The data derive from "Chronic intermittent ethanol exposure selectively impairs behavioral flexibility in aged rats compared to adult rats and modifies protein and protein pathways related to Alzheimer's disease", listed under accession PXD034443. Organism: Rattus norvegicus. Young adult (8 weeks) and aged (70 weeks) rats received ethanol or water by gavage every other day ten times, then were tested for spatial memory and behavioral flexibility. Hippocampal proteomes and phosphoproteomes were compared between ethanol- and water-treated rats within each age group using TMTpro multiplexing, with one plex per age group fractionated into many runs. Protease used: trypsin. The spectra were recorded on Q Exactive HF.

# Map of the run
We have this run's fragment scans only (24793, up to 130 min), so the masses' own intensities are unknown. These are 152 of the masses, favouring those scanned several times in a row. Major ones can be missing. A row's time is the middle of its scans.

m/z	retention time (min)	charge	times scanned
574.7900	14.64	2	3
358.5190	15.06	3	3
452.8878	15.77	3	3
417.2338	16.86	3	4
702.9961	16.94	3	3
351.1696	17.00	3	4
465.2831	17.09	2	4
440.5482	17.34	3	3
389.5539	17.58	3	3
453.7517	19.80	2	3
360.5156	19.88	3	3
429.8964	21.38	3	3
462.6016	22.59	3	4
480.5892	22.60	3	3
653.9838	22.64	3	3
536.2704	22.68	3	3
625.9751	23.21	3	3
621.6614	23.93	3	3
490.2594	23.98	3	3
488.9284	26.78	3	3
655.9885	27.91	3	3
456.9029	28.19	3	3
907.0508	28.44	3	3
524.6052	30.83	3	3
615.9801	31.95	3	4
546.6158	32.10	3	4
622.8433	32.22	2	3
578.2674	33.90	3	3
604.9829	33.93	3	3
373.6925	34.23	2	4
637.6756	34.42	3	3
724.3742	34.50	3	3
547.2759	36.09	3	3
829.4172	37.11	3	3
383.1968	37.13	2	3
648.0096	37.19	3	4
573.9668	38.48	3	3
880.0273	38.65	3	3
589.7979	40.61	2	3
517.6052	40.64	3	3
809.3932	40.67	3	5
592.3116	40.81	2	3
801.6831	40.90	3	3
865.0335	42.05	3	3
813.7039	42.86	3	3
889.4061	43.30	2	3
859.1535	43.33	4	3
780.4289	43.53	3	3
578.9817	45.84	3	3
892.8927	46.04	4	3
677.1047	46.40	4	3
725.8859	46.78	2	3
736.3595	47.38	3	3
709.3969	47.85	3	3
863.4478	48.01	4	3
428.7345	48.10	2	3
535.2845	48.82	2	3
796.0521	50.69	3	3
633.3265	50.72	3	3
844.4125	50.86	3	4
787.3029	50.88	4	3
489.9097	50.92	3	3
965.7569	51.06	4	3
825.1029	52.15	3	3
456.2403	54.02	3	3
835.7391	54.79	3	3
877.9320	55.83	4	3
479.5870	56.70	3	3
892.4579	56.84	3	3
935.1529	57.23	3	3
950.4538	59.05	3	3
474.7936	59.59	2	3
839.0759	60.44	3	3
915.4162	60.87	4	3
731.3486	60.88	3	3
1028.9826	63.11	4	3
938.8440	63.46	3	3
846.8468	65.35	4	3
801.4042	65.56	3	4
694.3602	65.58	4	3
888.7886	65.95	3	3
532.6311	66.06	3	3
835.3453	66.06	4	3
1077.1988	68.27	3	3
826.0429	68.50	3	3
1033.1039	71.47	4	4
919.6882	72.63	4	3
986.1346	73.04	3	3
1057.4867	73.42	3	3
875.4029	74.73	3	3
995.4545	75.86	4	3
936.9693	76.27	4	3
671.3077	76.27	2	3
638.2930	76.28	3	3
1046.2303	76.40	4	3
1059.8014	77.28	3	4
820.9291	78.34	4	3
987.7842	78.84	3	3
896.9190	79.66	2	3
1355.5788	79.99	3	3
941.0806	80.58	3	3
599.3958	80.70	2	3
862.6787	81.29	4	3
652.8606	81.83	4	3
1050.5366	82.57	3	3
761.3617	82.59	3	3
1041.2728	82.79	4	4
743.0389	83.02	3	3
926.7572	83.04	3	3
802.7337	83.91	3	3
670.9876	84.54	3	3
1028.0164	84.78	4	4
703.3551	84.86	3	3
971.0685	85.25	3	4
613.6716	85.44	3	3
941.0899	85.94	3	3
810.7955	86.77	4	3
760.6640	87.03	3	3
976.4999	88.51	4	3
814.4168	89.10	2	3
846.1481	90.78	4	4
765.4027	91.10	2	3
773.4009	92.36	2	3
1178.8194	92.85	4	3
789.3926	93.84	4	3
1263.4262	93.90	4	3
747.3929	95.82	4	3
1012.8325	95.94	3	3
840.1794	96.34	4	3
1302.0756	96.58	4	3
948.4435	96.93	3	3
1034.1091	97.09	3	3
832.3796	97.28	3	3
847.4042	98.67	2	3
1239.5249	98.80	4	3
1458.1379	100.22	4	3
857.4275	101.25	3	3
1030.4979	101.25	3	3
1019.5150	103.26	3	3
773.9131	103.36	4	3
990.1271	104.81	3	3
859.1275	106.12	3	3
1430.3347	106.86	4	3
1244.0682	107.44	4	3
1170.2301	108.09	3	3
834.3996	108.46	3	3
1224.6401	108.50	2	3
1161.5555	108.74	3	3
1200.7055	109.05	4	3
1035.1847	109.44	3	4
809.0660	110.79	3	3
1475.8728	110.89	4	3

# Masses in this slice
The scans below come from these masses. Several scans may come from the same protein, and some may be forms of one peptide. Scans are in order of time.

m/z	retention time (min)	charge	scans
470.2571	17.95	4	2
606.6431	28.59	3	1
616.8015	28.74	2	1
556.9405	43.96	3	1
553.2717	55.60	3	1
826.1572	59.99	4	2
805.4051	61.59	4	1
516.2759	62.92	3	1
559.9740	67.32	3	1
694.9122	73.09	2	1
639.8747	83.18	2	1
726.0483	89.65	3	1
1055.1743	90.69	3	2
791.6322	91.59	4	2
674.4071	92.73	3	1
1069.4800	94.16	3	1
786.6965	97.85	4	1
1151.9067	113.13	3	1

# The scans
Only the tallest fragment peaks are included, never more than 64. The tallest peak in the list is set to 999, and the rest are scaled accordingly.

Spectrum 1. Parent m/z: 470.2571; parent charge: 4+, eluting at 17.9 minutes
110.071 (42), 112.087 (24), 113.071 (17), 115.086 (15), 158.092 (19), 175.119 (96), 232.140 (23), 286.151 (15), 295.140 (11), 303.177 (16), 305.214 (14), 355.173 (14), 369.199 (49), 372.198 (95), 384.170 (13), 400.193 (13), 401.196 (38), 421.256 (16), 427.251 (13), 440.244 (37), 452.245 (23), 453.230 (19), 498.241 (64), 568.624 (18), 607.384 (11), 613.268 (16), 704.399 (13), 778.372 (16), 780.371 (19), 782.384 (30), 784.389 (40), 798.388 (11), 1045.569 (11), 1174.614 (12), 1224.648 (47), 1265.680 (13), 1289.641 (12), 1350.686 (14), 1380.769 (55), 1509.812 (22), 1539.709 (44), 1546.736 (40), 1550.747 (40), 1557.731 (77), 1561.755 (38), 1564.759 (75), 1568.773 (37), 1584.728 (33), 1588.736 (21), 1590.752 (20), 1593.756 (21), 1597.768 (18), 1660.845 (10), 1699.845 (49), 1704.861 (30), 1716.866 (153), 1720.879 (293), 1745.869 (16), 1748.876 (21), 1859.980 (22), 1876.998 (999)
Best candidate: (tmtpro)-QRDEK(tmtpro)DEHGR
Match confidence: 90%
Peak assignments:
  175.119 y(1)
  232.140 y(2)
  369.199 y(3)
  498.241 y(4)
  613.268 y(5)
  1045.569 y(6)
  1174.614 y(7)
  1289.641 y(8)
  704.399 b(3)
  1380.769 b(6)
  1509.812 b(7)
  158.092 y(1)-NH3
  110.071 H immonium
  112.087 R-NH3 immonium
  305.214 cleaved tag

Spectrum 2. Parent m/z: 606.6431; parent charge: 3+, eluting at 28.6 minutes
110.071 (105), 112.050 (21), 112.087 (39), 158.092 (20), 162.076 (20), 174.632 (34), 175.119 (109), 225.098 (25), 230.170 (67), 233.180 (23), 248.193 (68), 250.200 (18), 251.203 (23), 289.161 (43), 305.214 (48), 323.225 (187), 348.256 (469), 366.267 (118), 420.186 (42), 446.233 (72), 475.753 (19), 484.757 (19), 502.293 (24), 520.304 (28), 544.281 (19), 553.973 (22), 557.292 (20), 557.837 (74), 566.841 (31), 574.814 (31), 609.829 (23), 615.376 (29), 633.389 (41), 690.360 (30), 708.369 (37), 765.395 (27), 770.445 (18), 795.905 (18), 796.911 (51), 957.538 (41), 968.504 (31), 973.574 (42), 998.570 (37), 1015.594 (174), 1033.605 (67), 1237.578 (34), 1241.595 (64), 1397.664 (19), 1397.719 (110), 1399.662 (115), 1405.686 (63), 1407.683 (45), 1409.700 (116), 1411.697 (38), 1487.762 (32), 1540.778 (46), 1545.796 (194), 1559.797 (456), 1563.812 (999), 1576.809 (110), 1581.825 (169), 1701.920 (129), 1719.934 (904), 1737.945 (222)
Best candidate: no reliable match

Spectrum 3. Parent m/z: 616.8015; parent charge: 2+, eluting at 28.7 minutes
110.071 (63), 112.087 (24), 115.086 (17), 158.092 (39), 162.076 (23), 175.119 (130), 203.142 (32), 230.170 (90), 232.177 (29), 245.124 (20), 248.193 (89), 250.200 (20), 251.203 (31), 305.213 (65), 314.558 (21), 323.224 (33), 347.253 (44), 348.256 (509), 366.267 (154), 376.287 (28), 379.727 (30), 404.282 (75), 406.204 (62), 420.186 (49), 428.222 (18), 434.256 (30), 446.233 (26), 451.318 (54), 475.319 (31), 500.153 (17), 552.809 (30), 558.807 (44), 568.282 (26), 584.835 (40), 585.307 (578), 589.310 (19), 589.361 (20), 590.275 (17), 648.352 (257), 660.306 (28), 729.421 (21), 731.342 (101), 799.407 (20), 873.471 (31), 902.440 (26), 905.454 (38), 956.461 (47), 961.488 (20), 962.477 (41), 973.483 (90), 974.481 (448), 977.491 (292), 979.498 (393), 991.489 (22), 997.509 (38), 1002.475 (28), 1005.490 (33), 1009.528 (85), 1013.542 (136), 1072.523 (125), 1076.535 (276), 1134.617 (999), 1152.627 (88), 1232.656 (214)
Best candidate: (tmtpro)-VAGGAS(ph)GSSR
Match confidence: 90%
Peak assignments:
  175.119 y(1)
  406.204 y(4)
  404.282 b(1)
  475.319 b(2)
  589.361 b(4)
  158.092 y(1)-NH3
  245.124 y(2)-NH3
  660.306 y(8)-H3PO4
  731.342 y(9)-H3PO4
  729.421 b(6)-H3PO4
  873.471 b(8)-H3PO4
  376.287 a(1)
  112.087 R-NH3 immonium
  305.213 cleaved tag

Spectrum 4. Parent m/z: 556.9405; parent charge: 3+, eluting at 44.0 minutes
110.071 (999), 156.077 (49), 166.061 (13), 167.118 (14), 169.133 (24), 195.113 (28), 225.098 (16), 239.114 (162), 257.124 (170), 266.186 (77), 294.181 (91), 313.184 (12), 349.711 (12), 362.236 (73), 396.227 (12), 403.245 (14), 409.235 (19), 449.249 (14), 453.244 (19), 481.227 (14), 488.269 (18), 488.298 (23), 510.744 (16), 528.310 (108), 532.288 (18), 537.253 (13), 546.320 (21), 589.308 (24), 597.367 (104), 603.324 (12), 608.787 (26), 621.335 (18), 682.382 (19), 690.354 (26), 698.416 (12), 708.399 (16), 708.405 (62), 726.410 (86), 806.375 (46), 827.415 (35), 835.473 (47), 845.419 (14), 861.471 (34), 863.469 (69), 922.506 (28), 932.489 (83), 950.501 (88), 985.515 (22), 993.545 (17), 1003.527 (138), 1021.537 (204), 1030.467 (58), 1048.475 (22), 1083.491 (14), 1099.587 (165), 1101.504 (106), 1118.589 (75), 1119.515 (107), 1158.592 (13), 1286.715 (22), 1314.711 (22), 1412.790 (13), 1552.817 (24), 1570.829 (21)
Best candidate: (tmtpro)-GPS(ph)PTHSAPPVHT
Match confidence: 90%
Competing matches: (tmtpro)-GPSPT(ph)HSAPPVHT - 5%
Localization is not certain.
Peak assignments for the first candidate:
  257.124 y(2)
  453.244 y(4)
  621.335 y(6)
  845.419 y(8)
  362.236 b(1)
  481.227 b(6)^2
  1048.475 b(7)
  1119.515 b(8)
  608.787 b(9)^2
  239.114 y(2)-H2O
  532.288 y(5)-H2O
  603.324 y(6)-H2O
  690.354 y(7)-H2O
  827.415 y(8)-H2O
  528.310 b(3)-H3PO4
  726.410 b(5)-H3PO4
  806.375 b(5)-H2O
  863.469 b(6)-H3PO4
  950.501 b(7)-H3PO4
  1030.467 b(7)-H2O
  1021.537 b(8)-H3PO4
  1101.504 b(8)-H2O
  1118.589 b(9)-H3PO4
  1314.711 b(11)-H3PO4
  167.118 int(PP-CO)
  195.113 int(PP)
  225.098 int(HS)
  294.181 int(PPV)
  110.071 H immonium

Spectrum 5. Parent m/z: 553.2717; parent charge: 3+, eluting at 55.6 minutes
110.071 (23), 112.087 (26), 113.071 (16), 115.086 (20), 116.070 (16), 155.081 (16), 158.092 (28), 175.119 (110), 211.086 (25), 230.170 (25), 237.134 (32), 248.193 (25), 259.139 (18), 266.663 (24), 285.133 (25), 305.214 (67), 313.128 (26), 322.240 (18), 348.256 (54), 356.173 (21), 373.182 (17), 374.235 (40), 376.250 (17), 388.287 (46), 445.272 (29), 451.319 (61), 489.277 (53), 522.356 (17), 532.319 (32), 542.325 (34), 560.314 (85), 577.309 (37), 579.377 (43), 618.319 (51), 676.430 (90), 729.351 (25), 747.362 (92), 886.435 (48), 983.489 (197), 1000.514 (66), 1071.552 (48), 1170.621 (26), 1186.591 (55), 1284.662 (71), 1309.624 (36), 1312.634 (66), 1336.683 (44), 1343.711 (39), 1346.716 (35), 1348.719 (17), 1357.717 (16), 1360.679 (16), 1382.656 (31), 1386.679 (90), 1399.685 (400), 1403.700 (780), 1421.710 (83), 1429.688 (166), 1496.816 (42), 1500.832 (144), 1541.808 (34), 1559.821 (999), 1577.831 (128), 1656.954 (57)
Best candidate: (tmtpro)-S(ph)WPREEVNTR
Match confidence: 99%
Peak assignments:
  175.119 y(1)
  489.277 y(4)
  618.319 y(5)
  747.362 y(6)
  1000.514 y(8)
  1186.591 y(9)
  158.092 y(1)-NH3
  259.139 y(2)-NH3
  373.182 y(3)-NH3
  729.351 y(6)-H2O
  886.435 y(7)-NH3
  983.489 y(8)-NH3
  560.314 b(2)-H3PO4
  1071.552 b(6)-H3PO4
  1170.621 b(7)-H3PO4
  1284.662 b(8)-H3PO4
  112.087 R-NH3 immonium
  305.214 cleaved tag

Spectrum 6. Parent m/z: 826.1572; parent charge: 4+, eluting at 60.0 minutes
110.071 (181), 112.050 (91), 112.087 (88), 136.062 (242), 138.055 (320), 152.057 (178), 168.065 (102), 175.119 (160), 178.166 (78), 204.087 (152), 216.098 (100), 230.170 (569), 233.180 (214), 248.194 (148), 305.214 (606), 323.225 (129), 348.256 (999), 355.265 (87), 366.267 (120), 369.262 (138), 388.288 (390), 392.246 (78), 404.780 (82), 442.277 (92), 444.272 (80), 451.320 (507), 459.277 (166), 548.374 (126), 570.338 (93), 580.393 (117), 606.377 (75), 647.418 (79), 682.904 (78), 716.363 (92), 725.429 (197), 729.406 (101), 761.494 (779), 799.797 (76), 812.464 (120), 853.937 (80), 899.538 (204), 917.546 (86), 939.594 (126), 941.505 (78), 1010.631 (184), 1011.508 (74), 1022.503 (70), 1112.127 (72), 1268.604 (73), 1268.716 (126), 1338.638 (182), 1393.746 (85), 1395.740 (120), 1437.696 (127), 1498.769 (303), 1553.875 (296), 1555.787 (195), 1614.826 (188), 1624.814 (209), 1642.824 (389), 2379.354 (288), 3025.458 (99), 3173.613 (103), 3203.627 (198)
Best candidate: (tmtpro)-K(tmtpro)AMAEEDN(deam)GS(ph)IGEETDSSPGRK(tmtpro)
Match confidence: 85%
Peak assignments:
  451.320 y(1)
  761.494 y(4)
  369.262 b(1)^2
  404.780 b(2)^2
  939.594 b(3)
  1010.631 b(4)
  570.338 b(5)^2
  1268.716 b(6)
  1498.769 b(8)
  1555.787 b(9)
  647.418 y(3)-NH3
  917.546 y(6)-H2O
  459.277 y(6)-H2O^2
  1624.814 b(10)-H3PO4
  112.087 R-NH3 immonium
  305.214 cleaved tag

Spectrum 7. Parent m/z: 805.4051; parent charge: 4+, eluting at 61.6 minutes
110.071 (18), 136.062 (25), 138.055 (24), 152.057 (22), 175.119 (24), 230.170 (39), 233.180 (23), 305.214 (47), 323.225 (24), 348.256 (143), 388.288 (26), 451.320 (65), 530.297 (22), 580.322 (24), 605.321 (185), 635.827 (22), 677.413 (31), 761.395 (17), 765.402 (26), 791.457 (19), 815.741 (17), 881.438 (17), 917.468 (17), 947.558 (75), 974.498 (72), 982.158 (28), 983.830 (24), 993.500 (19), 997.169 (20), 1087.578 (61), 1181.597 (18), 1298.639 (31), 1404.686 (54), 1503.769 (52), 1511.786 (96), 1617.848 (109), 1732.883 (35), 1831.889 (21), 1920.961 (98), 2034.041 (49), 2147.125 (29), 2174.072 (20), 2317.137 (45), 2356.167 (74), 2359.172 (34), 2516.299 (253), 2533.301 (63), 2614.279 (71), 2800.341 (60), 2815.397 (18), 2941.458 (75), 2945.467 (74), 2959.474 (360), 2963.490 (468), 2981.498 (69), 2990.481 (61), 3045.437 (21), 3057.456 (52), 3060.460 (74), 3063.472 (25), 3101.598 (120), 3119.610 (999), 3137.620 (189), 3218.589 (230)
Best candidate: (tmtpro)-NADSRGS(ph)LISTDSGNSLPDRNPEK(tmtpro)
Match confidence: 50%
Competing matches: (tmtpro)-NADS(ph)RGSLISTDSGNSLPDRNPEK(tmtpro) - 50%
Localization is not certain.
Peak assignments for the first candidate:
  451.320 y(1)
  677.413 y(3)
  791.457 y(4)
  947.558 y(5)
  580.322 y(7)^2
  1617.848 y(12)
  1732.883 y(13)
  917.468 y(14)^2
  1920.961 y(15)
  2034.041 y(16)
  2147.125 y(17)
  2614.279 y(21)
  2800.341 y(23)
  605.321 b(3)
  1298.639 b(9)
  2516.299 y(21)-H3PO4
  974.498 b(7)-H3PO4
  1087.578 b(8)-H3PO4
  1503.769 b(12)-H3PO4
  881.438 b(15)-H3PO4^2
  2174.072 b(19)-H3PO4
  3218.589 parent
  305.214 cleaved tag

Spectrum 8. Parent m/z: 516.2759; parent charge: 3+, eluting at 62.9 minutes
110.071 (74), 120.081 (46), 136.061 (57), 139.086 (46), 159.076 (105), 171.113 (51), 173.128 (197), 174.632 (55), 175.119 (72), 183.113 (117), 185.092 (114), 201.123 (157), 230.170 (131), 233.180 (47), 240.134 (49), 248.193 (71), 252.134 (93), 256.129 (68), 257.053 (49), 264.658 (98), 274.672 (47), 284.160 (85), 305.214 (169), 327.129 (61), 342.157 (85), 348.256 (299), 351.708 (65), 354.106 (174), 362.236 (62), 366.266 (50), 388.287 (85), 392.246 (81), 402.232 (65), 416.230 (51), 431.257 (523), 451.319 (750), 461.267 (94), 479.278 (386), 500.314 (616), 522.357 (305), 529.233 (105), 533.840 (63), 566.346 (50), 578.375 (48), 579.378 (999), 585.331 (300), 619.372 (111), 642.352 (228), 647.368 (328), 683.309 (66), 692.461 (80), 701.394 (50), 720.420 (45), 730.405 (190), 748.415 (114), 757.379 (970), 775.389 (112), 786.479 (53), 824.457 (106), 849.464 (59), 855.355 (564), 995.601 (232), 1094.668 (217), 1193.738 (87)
Best candidate: (tmtpro)-GS(ph)PGGDLGAK(tmtpro)
Match confidence: 99%
Peak assignments:
  451.319 y(1)
  522.357 y(2)
  579.378 y(3)
  692.461 y(4)
  461.267 y(7)^2
  362.236 b(1)
  529.233 b(2)
  683.309 b(4)
  855.355 b(6)
  431.257 b(2)-H3PO4
  585.331 b(4)-H3PO4
  642.352 b(5)-H3PO4
  757.379 b(6)-H3PO4
  171.113 int(LG)
  327.129 int(PGGD)
  305.214 cleaved tag

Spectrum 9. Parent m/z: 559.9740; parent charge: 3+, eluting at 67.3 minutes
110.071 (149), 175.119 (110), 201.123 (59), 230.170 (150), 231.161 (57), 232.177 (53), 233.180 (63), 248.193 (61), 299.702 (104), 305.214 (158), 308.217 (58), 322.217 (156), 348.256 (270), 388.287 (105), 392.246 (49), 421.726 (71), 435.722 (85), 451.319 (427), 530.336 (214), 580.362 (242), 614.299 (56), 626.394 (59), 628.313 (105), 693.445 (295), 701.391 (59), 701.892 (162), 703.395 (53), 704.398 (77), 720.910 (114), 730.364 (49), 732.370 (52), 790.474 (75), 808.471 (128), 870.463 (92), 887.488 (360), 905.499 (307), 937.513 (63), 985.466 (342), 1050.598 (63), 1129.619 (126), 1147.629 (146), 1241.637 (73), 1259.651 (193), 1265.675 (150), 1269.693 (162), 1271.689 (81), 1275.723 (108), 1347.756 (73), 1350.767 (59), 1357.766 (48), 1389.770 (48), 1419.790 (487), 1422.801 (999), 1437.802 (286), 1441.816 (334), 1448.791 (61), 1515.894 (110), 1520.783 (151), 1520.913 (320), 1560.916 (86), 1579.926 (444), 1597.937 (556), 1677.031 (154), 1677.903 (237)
Best candidate: (tmtpro)-RS(ph)LEDLEK(tmtpro)
Match confidence: 99%
Peak assignments:
  451.319 y(1)
  580.362 y(2)
  693.445 y(3)
  808.471 y(4)
  937.513 y(5)
  1050.598 y(6)
  231.161 b(1)^2
  628.313 b(2)
  435.722 b(4)^2
  985.466 b(5)
  614.299 b(7)^2
  530.336 b(2)-H3PO4
  322.217 b(3)-H3PO4^2
  887.488 b(5)-H3PO4
  1129.619 b(7)-H3PO4
  1677.903 parent
  305.214 cleaved tag

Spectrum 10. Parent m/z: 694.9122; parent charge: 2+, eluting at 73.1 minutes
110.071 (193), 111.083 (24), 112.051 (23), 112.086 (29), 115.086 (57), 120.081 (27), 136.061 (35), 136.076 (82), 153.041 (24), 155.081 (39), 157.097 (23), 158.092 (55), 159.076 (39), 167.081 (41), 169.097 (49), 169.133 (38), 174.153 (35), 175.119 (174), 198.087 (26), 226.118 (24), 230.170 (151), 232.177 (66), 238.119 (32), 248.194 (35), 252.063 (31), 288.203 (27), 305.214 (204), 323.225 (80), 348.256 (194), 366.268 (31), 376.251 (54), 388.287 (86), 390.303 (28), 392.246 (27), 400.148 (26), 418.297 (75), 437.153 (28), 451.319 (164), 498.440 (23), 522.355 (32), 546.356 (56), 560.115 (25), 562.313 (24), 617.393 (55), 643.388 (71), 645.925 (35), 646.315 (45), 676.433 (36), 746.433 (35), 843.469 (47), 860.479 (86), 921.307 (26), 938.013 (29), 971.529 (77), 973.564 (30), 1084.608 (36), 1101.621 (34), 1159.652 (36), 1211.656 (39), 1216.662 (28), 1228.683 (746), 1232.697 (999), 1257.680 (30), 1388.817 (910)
Best candidate: (tmtpro)-LQAENLQLR
Match confidence: 90%
Peak assignments:
  175.119 y(1)
  288.203 y(2)
  643.388 y(5)
  843.469 y(7)
  971.529 y(8)
  418.297 b(1)
  546.356 b(2)
  617.393 b(3)
  746.433 b(4)
  860.479 b(5)
  973.564 b(6)
  1101.621 b(7)
  158.092 y(1)-NH3
  390.303 a(1)
  1388.817 parent
  112.086 R-NH3 immonium
  305.214 cleaved tag

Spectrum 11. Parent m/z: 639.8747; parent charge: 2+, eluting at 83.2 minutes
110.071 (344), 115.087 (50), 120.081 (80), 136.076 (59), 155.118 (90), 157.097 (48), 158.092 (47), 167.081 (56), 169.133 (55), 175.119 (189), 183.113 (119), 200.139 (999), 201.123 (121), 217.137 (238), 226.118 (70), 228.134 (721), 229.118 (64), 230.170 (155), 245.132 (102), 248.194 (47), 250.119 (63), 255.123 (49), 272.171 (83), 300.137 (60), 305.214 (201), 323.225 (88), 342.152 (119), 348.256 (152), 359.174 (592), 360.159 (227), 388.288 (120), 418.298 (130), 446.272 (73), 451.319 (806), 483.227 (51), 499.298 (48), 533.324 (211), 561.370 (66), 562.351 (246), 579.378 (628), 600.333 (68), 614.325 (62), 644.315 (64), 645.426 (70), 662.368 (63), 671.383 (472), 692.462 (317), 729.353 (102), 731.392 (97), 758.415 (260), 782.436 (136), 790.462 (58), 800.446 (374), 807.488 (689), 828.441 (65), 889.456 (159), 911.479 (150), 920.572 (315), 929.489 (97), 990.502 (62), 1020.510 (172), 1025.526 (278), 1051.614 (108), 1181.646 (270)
Best candidate: NLMIDIQK(tmtpro)
Match confidence: 99%
Peak assignments:
  451.319 y(1)
  579.378 y(2)
  692.462 y(3)
  807.488 y(4)
  920.572 y(5)
  1051.614 y(6)
  228.134 b(2)
  359.174 b(3)
  561.370 y(2)-H2O
  562.351 y(2)-NH3
  790.462 y(4)-NH3
  342.152 b(3)-NH3
  200.139 a(2)
  201.123 int(ID-CO)
  217.137 int(LM-CO)
  229.118 int(ID)
  245.132 int(LM)
  360.159 int(MID)
  305.214 cleaved tag

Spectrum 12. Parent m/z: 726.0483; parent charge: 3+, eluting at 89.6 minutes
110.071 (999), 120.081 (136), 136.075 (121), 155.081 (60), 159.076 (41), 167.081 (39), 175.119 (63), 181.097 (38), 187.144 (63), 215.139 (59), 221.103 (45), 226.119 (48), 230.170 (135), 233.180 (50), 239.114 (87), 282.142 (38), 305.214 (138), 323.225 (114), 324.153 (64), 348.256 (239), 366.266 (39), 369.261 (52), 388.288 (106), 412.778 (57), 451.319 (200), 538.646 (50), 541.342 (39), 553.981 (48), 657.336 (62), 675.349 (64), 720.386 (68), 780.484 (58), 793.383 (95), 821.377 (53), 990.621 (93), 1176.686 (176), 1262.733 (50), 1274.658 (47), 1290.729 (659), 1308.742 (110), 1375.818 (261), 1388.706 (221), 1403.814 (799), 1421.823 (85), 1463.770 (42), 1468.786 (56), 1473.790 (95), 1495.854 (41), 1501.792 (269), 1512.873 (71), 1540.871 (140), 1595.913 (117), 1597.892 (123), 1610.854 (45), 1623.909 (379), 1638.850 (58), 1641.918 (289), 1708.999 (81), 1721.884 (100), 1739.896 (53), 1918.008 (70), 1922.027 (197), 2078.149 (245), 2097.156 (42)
Best candidate: (tmtpro)-K(tmtpro)SPS(ph)ADNIHTLTGF
Match confidence: 95%
Peak assignments:
  324.153 y(3)
  675.349 y(6)
  369.261 b(1)^2
  412.778 b(2)^2
  1274.658 b(6)
  1388.706 b(7)
  1501.792 b(8)
  1638.850 b(9)
  1739.896 b(10)
  657.336 y(6)-H2O
  990.621 b(4)-H3PO4
  1176.686 b(6)-H3PO4
  1290.729 b(7)-H3PO4
  1403.814 b(8)-H3PO4
  1540.871 b(9)-H3PO4
  1641.918 b(10)-H3PO4
  1721.884 b(10)-H2O
  1473.790 a(8)
  1610.854 a(9)
  159.076 int(TG)
  187.144 int(TL-CO)
  215.139 int(TL)
  221.103 int(HT-H2O)
  239.114 int(HT)
  110.071 H immonium
  120.081 F immonium
  305.214 cleaved tag

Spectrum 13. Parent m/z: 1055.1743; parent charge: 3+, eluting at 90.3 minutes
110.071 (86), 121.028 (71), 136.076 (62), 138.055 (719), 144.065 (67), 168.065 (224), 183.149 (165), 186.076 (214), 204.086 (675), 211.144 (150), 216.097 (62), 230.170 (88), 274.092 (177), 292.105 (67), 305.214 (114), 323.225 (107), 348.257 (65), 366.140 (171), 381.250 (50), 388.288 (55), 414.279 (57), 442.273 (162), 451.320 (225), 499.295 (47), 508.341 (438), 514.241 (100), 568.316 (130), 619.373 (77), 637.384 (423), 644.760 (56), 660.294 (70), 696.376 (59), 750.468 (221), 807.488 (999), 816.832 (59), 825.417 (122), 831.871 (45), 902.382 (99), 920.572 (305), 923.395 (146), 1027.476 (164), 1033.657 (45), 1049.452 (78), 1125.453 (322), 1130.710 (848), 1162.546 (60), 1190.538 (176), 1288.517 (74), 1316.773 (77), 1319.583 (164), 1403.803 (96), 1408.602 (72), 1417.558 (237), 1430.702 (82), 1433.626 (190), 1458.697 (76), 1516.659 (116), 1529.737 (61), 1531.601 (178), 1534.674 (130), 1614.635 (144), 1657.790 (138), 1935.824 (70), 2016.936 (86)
Best candidate: (tmtpro)-HGS(ph)GAESDYENTQSGEPLLGLEGK(tmtpro)
Match confidence: 98%
Peak assignments:
  451.320 y(1)
  508.341 y(2)
  637.384 y(3)
  750.468 y(4)
  807.488 y(5)
  920.572 y(6)
  1033.657 y(7)
  1130.710 y(8)
  1316.773 y(10)
  1403.803 y(11)
  442.273 b(1)
  499.295 b(2)
  923.395 b(6)
  1125.453 b(8)
  1288.517 b(9)
  644.760 b(9)^2
  1417.558 b(10)
  1531.601 b(11)
  816.832 b(12)^2
  619.373 y(3)-H2O
  568.316 b(3)-H3PO4
  696.376 b(5)-H3PO4
  825.417 b(6)-H3PO4
  1027.476 b(8)-H3PO4
  514.241 b(8)-H3PO4^2
  1190.538 b(9)-H3PO4
  1319.583 b(10)-H3PO4
  660.294 b(10)-H3PO4^2
  1433.626 b(11)-H3PO4
  1534.674 b(12)-H3PO4
  1614.635 b(12)-H2O
  831.871 b(13)-H3PO4^2
  1935.824 b(16)-H3PO4
  414.279 a(1)
  183.149 int(PL-CO)
  211.144 int(PL)
  216.097 int(NT)
  381.250 int(PLLG)
  110.071 H immonium
  136.076 Y immonium
  305.214 cleaved tag

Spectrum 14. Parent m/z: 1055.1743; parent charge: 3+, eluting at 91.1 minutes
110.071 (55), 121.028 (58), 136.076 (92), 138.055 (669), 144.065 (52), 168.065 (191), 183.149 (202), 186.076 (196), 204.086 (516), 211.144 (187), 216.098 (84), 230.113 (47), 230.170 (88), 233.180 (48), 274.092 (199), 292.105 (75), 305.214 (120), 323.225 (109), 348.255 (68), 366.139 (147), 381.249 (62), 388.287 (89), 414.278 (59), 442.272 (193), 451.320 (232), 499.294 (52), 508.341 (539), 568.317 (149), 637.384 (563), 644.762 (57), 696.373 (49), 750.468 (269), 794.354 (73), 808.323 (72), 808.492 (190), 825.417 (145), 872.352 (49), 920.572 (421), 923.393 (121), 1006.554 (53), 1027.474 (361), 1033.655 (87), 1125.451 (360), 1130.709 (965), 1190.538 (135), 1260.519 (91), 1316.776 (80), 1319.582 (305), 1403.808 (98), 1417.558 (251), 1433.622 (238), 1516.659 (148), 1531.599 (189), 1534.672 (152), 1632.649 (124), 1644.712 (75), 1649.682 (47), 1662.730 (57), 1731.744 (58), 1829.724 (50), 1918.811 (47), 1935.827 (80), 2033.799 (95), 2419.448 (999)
Same precursor as scan 13. Shared peaks include scan 13's y(2), y(3), y(4), y(6), y(7), y(8), y(10) and y(11).
Best candidate: (tmtpro)-HGS(ph)GAESDYENTQSGEPLLGLEGK(tmtpro)
Match confidence: 99%
Peak assignments:
  451.320 y(1)
  508.341 y(2)
  637.384 y(3)
  750.468 y(4)
  920.572 y(6)
  1033.655 y(7)
  1130.709 y(8)
  1316.776 y(10)
  1403.808 y(11)
  442.272 b(1)
  499.294 b(2)
  794.354 b(5)
  923.393 b(6)
  1125.451 b(8)
  644.762 b(9)^2
  1417.558 b(10)
  1531.599 b(11)
  1632.649 b(12)
  2033.799 b(16)
  568.317 b(3)-H3PO4
  696.373 b(5)-H3PO4
  825.417 b(6)-H3PO4
  1027.474 b(8)-H3PO4
  1190.538 b(9)-H3PO4
  1319.582 b(10)-H3PO4
  1433.622 b(11)-H3PO4
  1534.672 b(12)-H3PO4
  1662.730 b(13)-H3PO4
  872.352 b(13)-NH3^2
  1829.724 b(14)-H2O
  1935.827 b(16)-H3PO4
  414.278 a(1)
  183.149 int(PL-CO)
  211.144 int(PL)
  216.098 int(NT)
  230.113 int(TQ)
  381.249 int(PLLG)
  110.071 H immonium
  136.076 Y immonium
  305.214 cleaved tag

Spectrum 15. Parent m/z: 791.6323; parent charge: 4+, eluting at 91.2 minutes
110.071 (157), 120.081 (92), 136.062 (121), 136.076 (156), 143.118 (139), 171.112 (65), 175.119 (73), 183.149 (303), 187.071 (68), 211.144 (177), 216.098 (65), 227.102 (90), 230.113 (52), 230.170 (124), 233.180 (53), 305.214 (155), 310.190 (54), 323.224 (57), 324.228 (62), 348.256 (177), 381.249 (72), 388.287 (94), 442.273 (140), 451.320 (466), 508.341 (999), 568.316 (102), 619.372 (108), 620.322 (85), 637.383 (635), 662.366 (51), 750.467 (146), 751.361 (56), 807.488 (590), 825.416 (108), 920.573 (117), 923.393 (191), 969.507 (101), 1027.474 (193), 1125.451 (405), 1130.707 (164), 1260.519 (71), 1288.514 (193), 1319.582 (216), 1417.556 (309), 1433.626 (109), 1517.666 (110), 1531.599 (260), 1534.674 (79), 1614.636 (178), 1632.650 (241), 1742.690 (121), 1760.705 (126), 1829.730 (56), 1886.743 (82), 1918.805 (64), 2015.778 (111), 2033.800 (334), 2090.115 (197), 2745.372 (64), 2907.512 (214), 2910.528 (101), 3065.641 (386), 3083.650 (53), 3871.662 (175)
Same neutral mass as scan 13, in a different charge state. Shared peaks include that scan's b(11), y(1), y(2), y(3), y(4), y(5), y(6) and y(8).
Best candidate: (tmtpro)-HGS(ph)GAESDYENTQSGEPLLGLEGK(tmtpro)
Match confidence: 95%
Peak assignments:
  451.320 y(1)
  508.341 y(2)
  637.383 y(3)
  750.467 y(4)
  807.488 y(5)
  920.573 y(6)
  1130.707 y(8)
  442.273 b(1)
  923.393 b(6)
  1125.451 b(8)
  1288.514 b(9)
  1417.556 b(10)
  1531.599 b(11)
  1632.650 b(12)
  1760.705 b(13)
  2033.800 b(16)
  619.372 y(3)-H2O
  310.190 y(3)-H2O^2
  568.316 b(3)-H3PO4
  825.416 b(6)-H3PO4
  1027.474 b(8)-H3PO4
  1319.582 b(10)-H3PO4
  1433.626 b(11)-H3PO4
  1534.674 b(12)-H3PO4
  1614.636 b(12)-H2O
  1742.690 b(13)-H2O
  1829.730 b(14)-H2O
  1886.743 b(15)-H2O
  2015.778 b(16)-H2O
  1260.519 a(9)
  143.118 int(LG-CO)
  171.112 int(LG)
  183.149 int(PL-CO)
  187.071 int(GE)
  211.144 int(PL)
  216.098 int(NT)
  227.102 int(EP)
  230.113 int(TQ)
  324.228 int(PLL)
  381.249 int(PLLG)
  110.071 H immonium
  136.076 Y immonium
  305.214 cleaved tag

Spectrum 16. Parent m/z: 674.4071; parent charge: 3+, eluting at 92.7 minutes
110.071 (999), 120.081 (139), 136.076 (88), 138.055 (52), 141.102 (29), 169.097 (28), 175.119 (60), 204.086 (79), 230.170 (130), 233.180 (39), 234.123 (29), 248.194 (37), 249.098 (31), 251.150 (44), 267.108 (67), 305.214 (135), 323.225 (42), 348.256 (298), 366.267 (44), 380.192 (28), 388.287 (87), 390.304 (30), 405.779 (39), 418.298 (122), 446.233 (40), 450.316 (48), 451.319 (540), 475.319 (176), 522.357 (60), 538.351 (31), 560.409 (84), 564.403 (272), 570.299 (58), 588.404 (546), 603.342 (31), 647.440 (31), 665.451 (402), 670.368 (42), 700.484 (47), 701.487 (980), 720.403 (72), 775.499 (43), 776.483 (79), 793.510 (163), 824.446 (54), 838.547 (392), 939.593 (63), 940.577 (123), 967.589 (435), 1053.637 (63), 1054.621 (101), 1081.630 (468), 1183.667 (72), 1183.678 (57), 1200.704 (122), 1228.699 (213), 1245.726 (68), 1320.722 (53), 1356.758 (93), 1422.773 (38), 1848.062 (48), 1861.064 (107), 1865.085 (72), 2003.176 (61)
Best candidate: (tmtpro)-IGILHENFQTLK(tmtpro)
Match confidence: 99%
Peak assignments:
  451.319 y(1)
  564.403 y(2)
  665.451 y(3)
  793.510 y(4)
  940.577 y(5)
  1054.621 y(6)
  1183.667 y(7)
  1320.722 y(8)
  418.298 b(1)
  475.319 b(2)
  588.404 b(3)
  701.487 b(4)
  838.547 b(5)
  967.589 b(6)
  1081.630 b(7)
  1228.699 b(8)
  1356.758 b(9)
  647.440 y(3)-H2O
  775.499 y(4)-H2O
  776.483 y(4)-NH3
  670.368 b(9)-NH3^2
  720.403 b(10)-H2O^2
  390.304 a(1)
  560.409 a(3)
  939.593 a(6)
  1053.637 a(7)
  1200.704 a(8)
  249.098 int(HE-H2O)
  251.150 int(LH)
  267.108 int(HE)
  380.192 int(LHE)
  110.071 H immonium
  120.081 F immonium
  305.214 cleaved tag

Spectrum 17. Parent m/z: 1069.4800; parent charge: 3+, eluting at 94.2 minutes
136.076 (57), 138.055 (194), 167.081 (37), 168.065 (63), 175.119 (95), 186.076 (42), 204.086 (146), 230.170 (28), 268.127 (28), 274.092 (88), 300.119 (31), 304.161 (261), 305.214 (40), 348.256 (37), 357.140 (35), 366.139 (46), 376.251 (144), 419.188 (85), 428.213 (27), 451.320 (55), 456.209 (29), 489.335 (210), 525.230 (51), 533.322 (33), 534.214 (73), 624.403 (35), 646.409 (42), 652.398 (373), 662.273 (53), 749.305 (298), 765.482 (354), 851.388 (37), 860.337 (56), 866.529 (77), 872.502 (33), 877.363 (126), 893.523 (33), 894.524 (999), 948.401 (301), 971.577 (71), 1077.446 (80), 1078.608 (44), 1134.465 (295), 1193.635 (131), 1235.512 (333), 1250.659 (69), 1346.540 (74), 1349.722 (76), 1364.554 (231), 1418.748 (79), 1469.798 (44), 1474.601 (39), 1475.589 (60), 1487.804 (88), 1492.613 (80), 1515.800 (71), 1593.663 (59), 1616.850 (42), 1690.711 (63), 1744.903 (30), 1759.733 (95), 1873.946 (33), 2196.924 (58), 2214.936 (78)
Best candidate: (tmtpro)-ALYLEPSDGVS(ph)PTQETGEAQSQDDER
Match confidence: 99%
Peak assignments:
  175.119 y(1)
  304.161 y(2)
  419.188 y(3)
  534.214 y(4)
  662.273 y(5)
  749.305 y(6)
  877.363 y(7)
  948.401 y(8)
  1077.446 y(9)
  1134.465 y(10)
  1235.512 y(11)
  1364.554 y(12)
  1492.613 y(13)
  1593.663 y(14)
  1690.711 y(15)
  376.251 b(1)
  489.335 b(2)
  652.398 b(3)
  765.482 b(4)
  894.524 b(5)
  1078.608 b(7)
  1193.635 b(8)
  1250.659 b(9)
  1349.722 b(10)
  860.337 y(7)-NH3
  1346.540 y(12)-H2O
  1474.601 y(13)-H2O
  1475.589 y(13)-NH3
  1759.733 y(16)-H3PO4
  2214.936 y(21)-H3PO4
  1418.748 b(11)-H3PO4
  1515.800 b(12)-H3PO4
  1616.850 b(13)-H3PO4
  1744.903 b(14)-H3PO4
  1873.946 b(15)-H3PO4
  348.256 a(1)
  624.403 a(3)
  866.529 a(5)
  300.119 int(PSD)
  357.140 int(PSDG)
  456.209 int(PTQE)
  136.076 Y immonium
  305.214 cleaved tag

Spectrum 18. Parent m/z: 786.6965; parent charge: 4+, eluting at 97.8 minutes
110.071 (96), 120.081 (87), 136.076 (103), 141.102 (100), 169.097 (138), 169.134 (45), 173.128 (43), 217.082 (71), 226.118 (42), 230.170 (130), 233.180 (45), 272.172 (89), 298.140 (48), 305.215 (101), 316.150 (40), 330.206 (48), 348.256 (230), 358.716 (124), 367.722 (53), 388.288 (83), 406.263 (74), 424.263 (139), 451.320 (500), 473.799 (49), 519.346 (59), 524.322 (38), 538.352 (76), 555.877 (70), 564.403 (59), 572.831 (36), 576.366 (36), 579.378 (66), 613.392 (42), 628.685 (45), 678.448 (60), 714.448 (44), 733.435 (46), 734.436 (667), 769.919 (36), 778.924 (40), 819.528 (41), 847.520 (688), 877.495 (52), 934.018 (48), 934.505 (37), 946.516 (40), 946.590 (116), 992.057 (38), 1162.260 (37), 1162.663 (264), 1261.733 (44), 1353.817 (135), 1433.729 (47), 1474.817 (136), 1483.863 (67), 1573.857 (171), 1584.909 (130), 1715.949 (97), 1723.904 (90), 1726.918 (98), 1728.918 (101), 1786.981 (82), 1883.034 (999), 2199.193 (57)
Best candidate: unknown

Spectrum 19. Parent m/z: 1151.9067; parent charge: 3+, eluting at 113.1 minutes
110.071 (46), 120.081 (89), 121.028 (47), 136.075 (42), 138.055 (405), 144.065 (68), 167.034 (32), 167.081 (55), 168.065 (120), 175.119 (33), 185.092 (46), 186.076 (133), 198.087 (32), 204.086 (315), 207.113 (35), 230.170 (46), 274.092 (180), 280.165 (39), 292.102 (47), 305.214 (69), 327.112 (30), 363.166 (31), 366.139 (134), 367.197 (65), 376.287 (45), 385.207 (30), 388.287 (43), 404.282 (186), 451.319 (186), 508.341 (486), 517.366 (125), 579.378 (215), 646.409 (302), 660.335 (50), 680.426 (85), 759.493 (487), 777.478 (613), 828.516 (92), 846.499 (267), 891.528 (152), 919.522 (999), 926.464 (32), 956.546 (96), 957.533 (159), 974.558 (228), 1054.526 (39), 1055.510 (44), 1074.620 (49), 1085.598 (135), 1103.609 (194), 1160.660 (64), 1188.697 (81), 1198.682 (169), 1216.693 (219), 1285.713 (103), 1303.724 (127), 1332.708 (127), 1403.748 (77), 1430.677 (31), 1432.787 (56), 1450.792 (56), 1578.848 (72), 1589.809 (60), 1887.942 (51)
Best candidate: (tmtpro)-VLELC(cam)PSISFQSTGEAGDSVQS(ph)PTAGK(tmtpro)
Match confidence: 99%
Peak assignments:
  451.319 y(1)
  508.341 y(2)
  579.378 y(3)
  680.426 y(4)
  777.478 y(5)
  1430.677 y(11)
  404.282 b(1)
  517.366 b(2)
  646.409 b(3)
  759.493 b(4)
  919.522 b(5)
  1103.609 b(7)
  1216.693 b(8)
  1303.724 b(9)
  1450.792 b(10)
  1578.848 b(11)
  846.499 y(6)-H3PO4
  926.464 y(6)-H2O
  974.558 y(7)-H3PO4
  1054.526 y(7)-H2O
  1055.510 y(7)-NH3
  1160.660 y(9)-H3PO4
  1332.708 y(11)-H3PO4
  1403.748 y(12)-H3PO4
  1589.809 y(14)-H3PO4
  1085.598 b(7)-H2O
  1198.682 b(8)-H2O
  1285.713 b(9)-H2O
  1432.787 b(10)-H2O
  376.287 a(1)
  891.528 a(5)
  1188.697 a(8)
  167.081 int(PS-H2O)
  185.092 int(PS)
  363.166 int(SFQ)
  385.207 int(PSIS)
  660.335 int(PSISFQ)
  120.081 F immonium
  305.214 cleaved tag

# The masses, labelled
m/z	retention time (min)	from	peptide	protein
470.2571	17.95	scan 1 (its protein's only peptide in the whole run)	(tmtpro)-QRDEK(tmtpro)DEHGR	Hnrnpul2 (rests on one peptide)
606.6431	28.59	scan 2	unassigned	-
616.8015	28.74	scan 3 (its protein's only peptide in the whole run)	(tmtpro)-VAGGAS(ph)GSSR	Mtmr1 (rests on one peptide)
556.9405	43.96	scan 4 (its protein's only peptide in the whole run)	(tmtpro)-GPS(ph)PTHSAPPVHT (site uncertain)	Mtmr1 (rests on one peptide)
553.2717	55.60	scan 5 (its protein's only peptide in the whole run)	(tmtpro)-S(ph)WPREEVNTR	Gprasp2 (rests on one peptide)
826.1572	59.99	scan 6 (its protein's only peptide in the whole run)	(tmtpro)-K(tmtpro)AMAEEDN(deam)GS(ph)IGEETDSSPGRK(tmtpro)	Stim1 (rests on one peptide)
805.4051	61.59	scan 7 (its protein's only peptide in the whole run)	(tmtpro)-NADSRGS(ph)LISTDSGNSLPDRNPEK(tmtpro) (site uncertain)	Dock9 (rests on one peptide)
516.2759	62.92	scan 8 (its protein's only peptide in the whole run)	(tmtpro)-GS(ph)PGGDLGAK(tmtpro)	Nmt2 (rests on one peptide)
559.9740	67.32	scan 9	(tmtpro)-RS(ph)LEDLEK(tmtpro)	Inpp5f
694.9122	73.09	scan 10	(tmtpro)-LQAENLQLR	Git1
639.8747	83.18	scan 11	NLMIDIQK(tmtpro)	Cadm1
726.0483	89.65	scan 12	(tmtpro)-K(tmtpro)SPS(ph)ADNIHTLTGF	Inpp5f
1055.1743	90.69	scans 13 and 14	(tmtpro)-HGS(ph)GAESDYENTQSGEPLLGLEGK(tmtpro)	Git1
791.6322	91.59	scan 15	(tmtpro)-HGS(ph)GAESDYENTQSGEPLLGLEGK(tmtpro)	Git1
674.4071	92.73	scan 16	(tmtpro)-IGILHENFQTLK(tmtpro)	Dync1li1
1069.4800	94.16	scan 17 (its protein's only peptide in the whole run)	(tmtpro)-ALYLEPSDGVS(ph)PTQETGEAQSQDDER	Sbf1 (rests on one peptide)
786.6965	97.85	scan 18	unassigned	-
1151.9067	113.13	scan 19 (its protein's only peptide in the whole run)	(tmtpro)-VLELC(cam)PSISFQSTGEAGDSVQS(ph)PTAGK(tmtpro)	Sugp2 (rests on one peptide)

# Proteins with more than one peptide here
- Scans 3 and 4: 2 peptides of phosphatidylinositol-3,5-bisphosphate 3-phosphatase (Mtmr1, A0A8I5Y1D5). These scans cover residues 30-39 and 675-687 of its 689 residues.
- Scans 9 and 12: 2 peptides of Inositol polyphosphate-5-phosphatase F (Inpp5f, A0A8I5ZLP4). These scans cover residues 676-683 and 949-962 of its 1140 residues.
- Scans 10, 13, 14 and 15: 2 peptides of ARF GTPase-activating protein GIT1 (Git1, Q9Z272). These scans cover residues 473-481 and 599-622 of its 770 residues.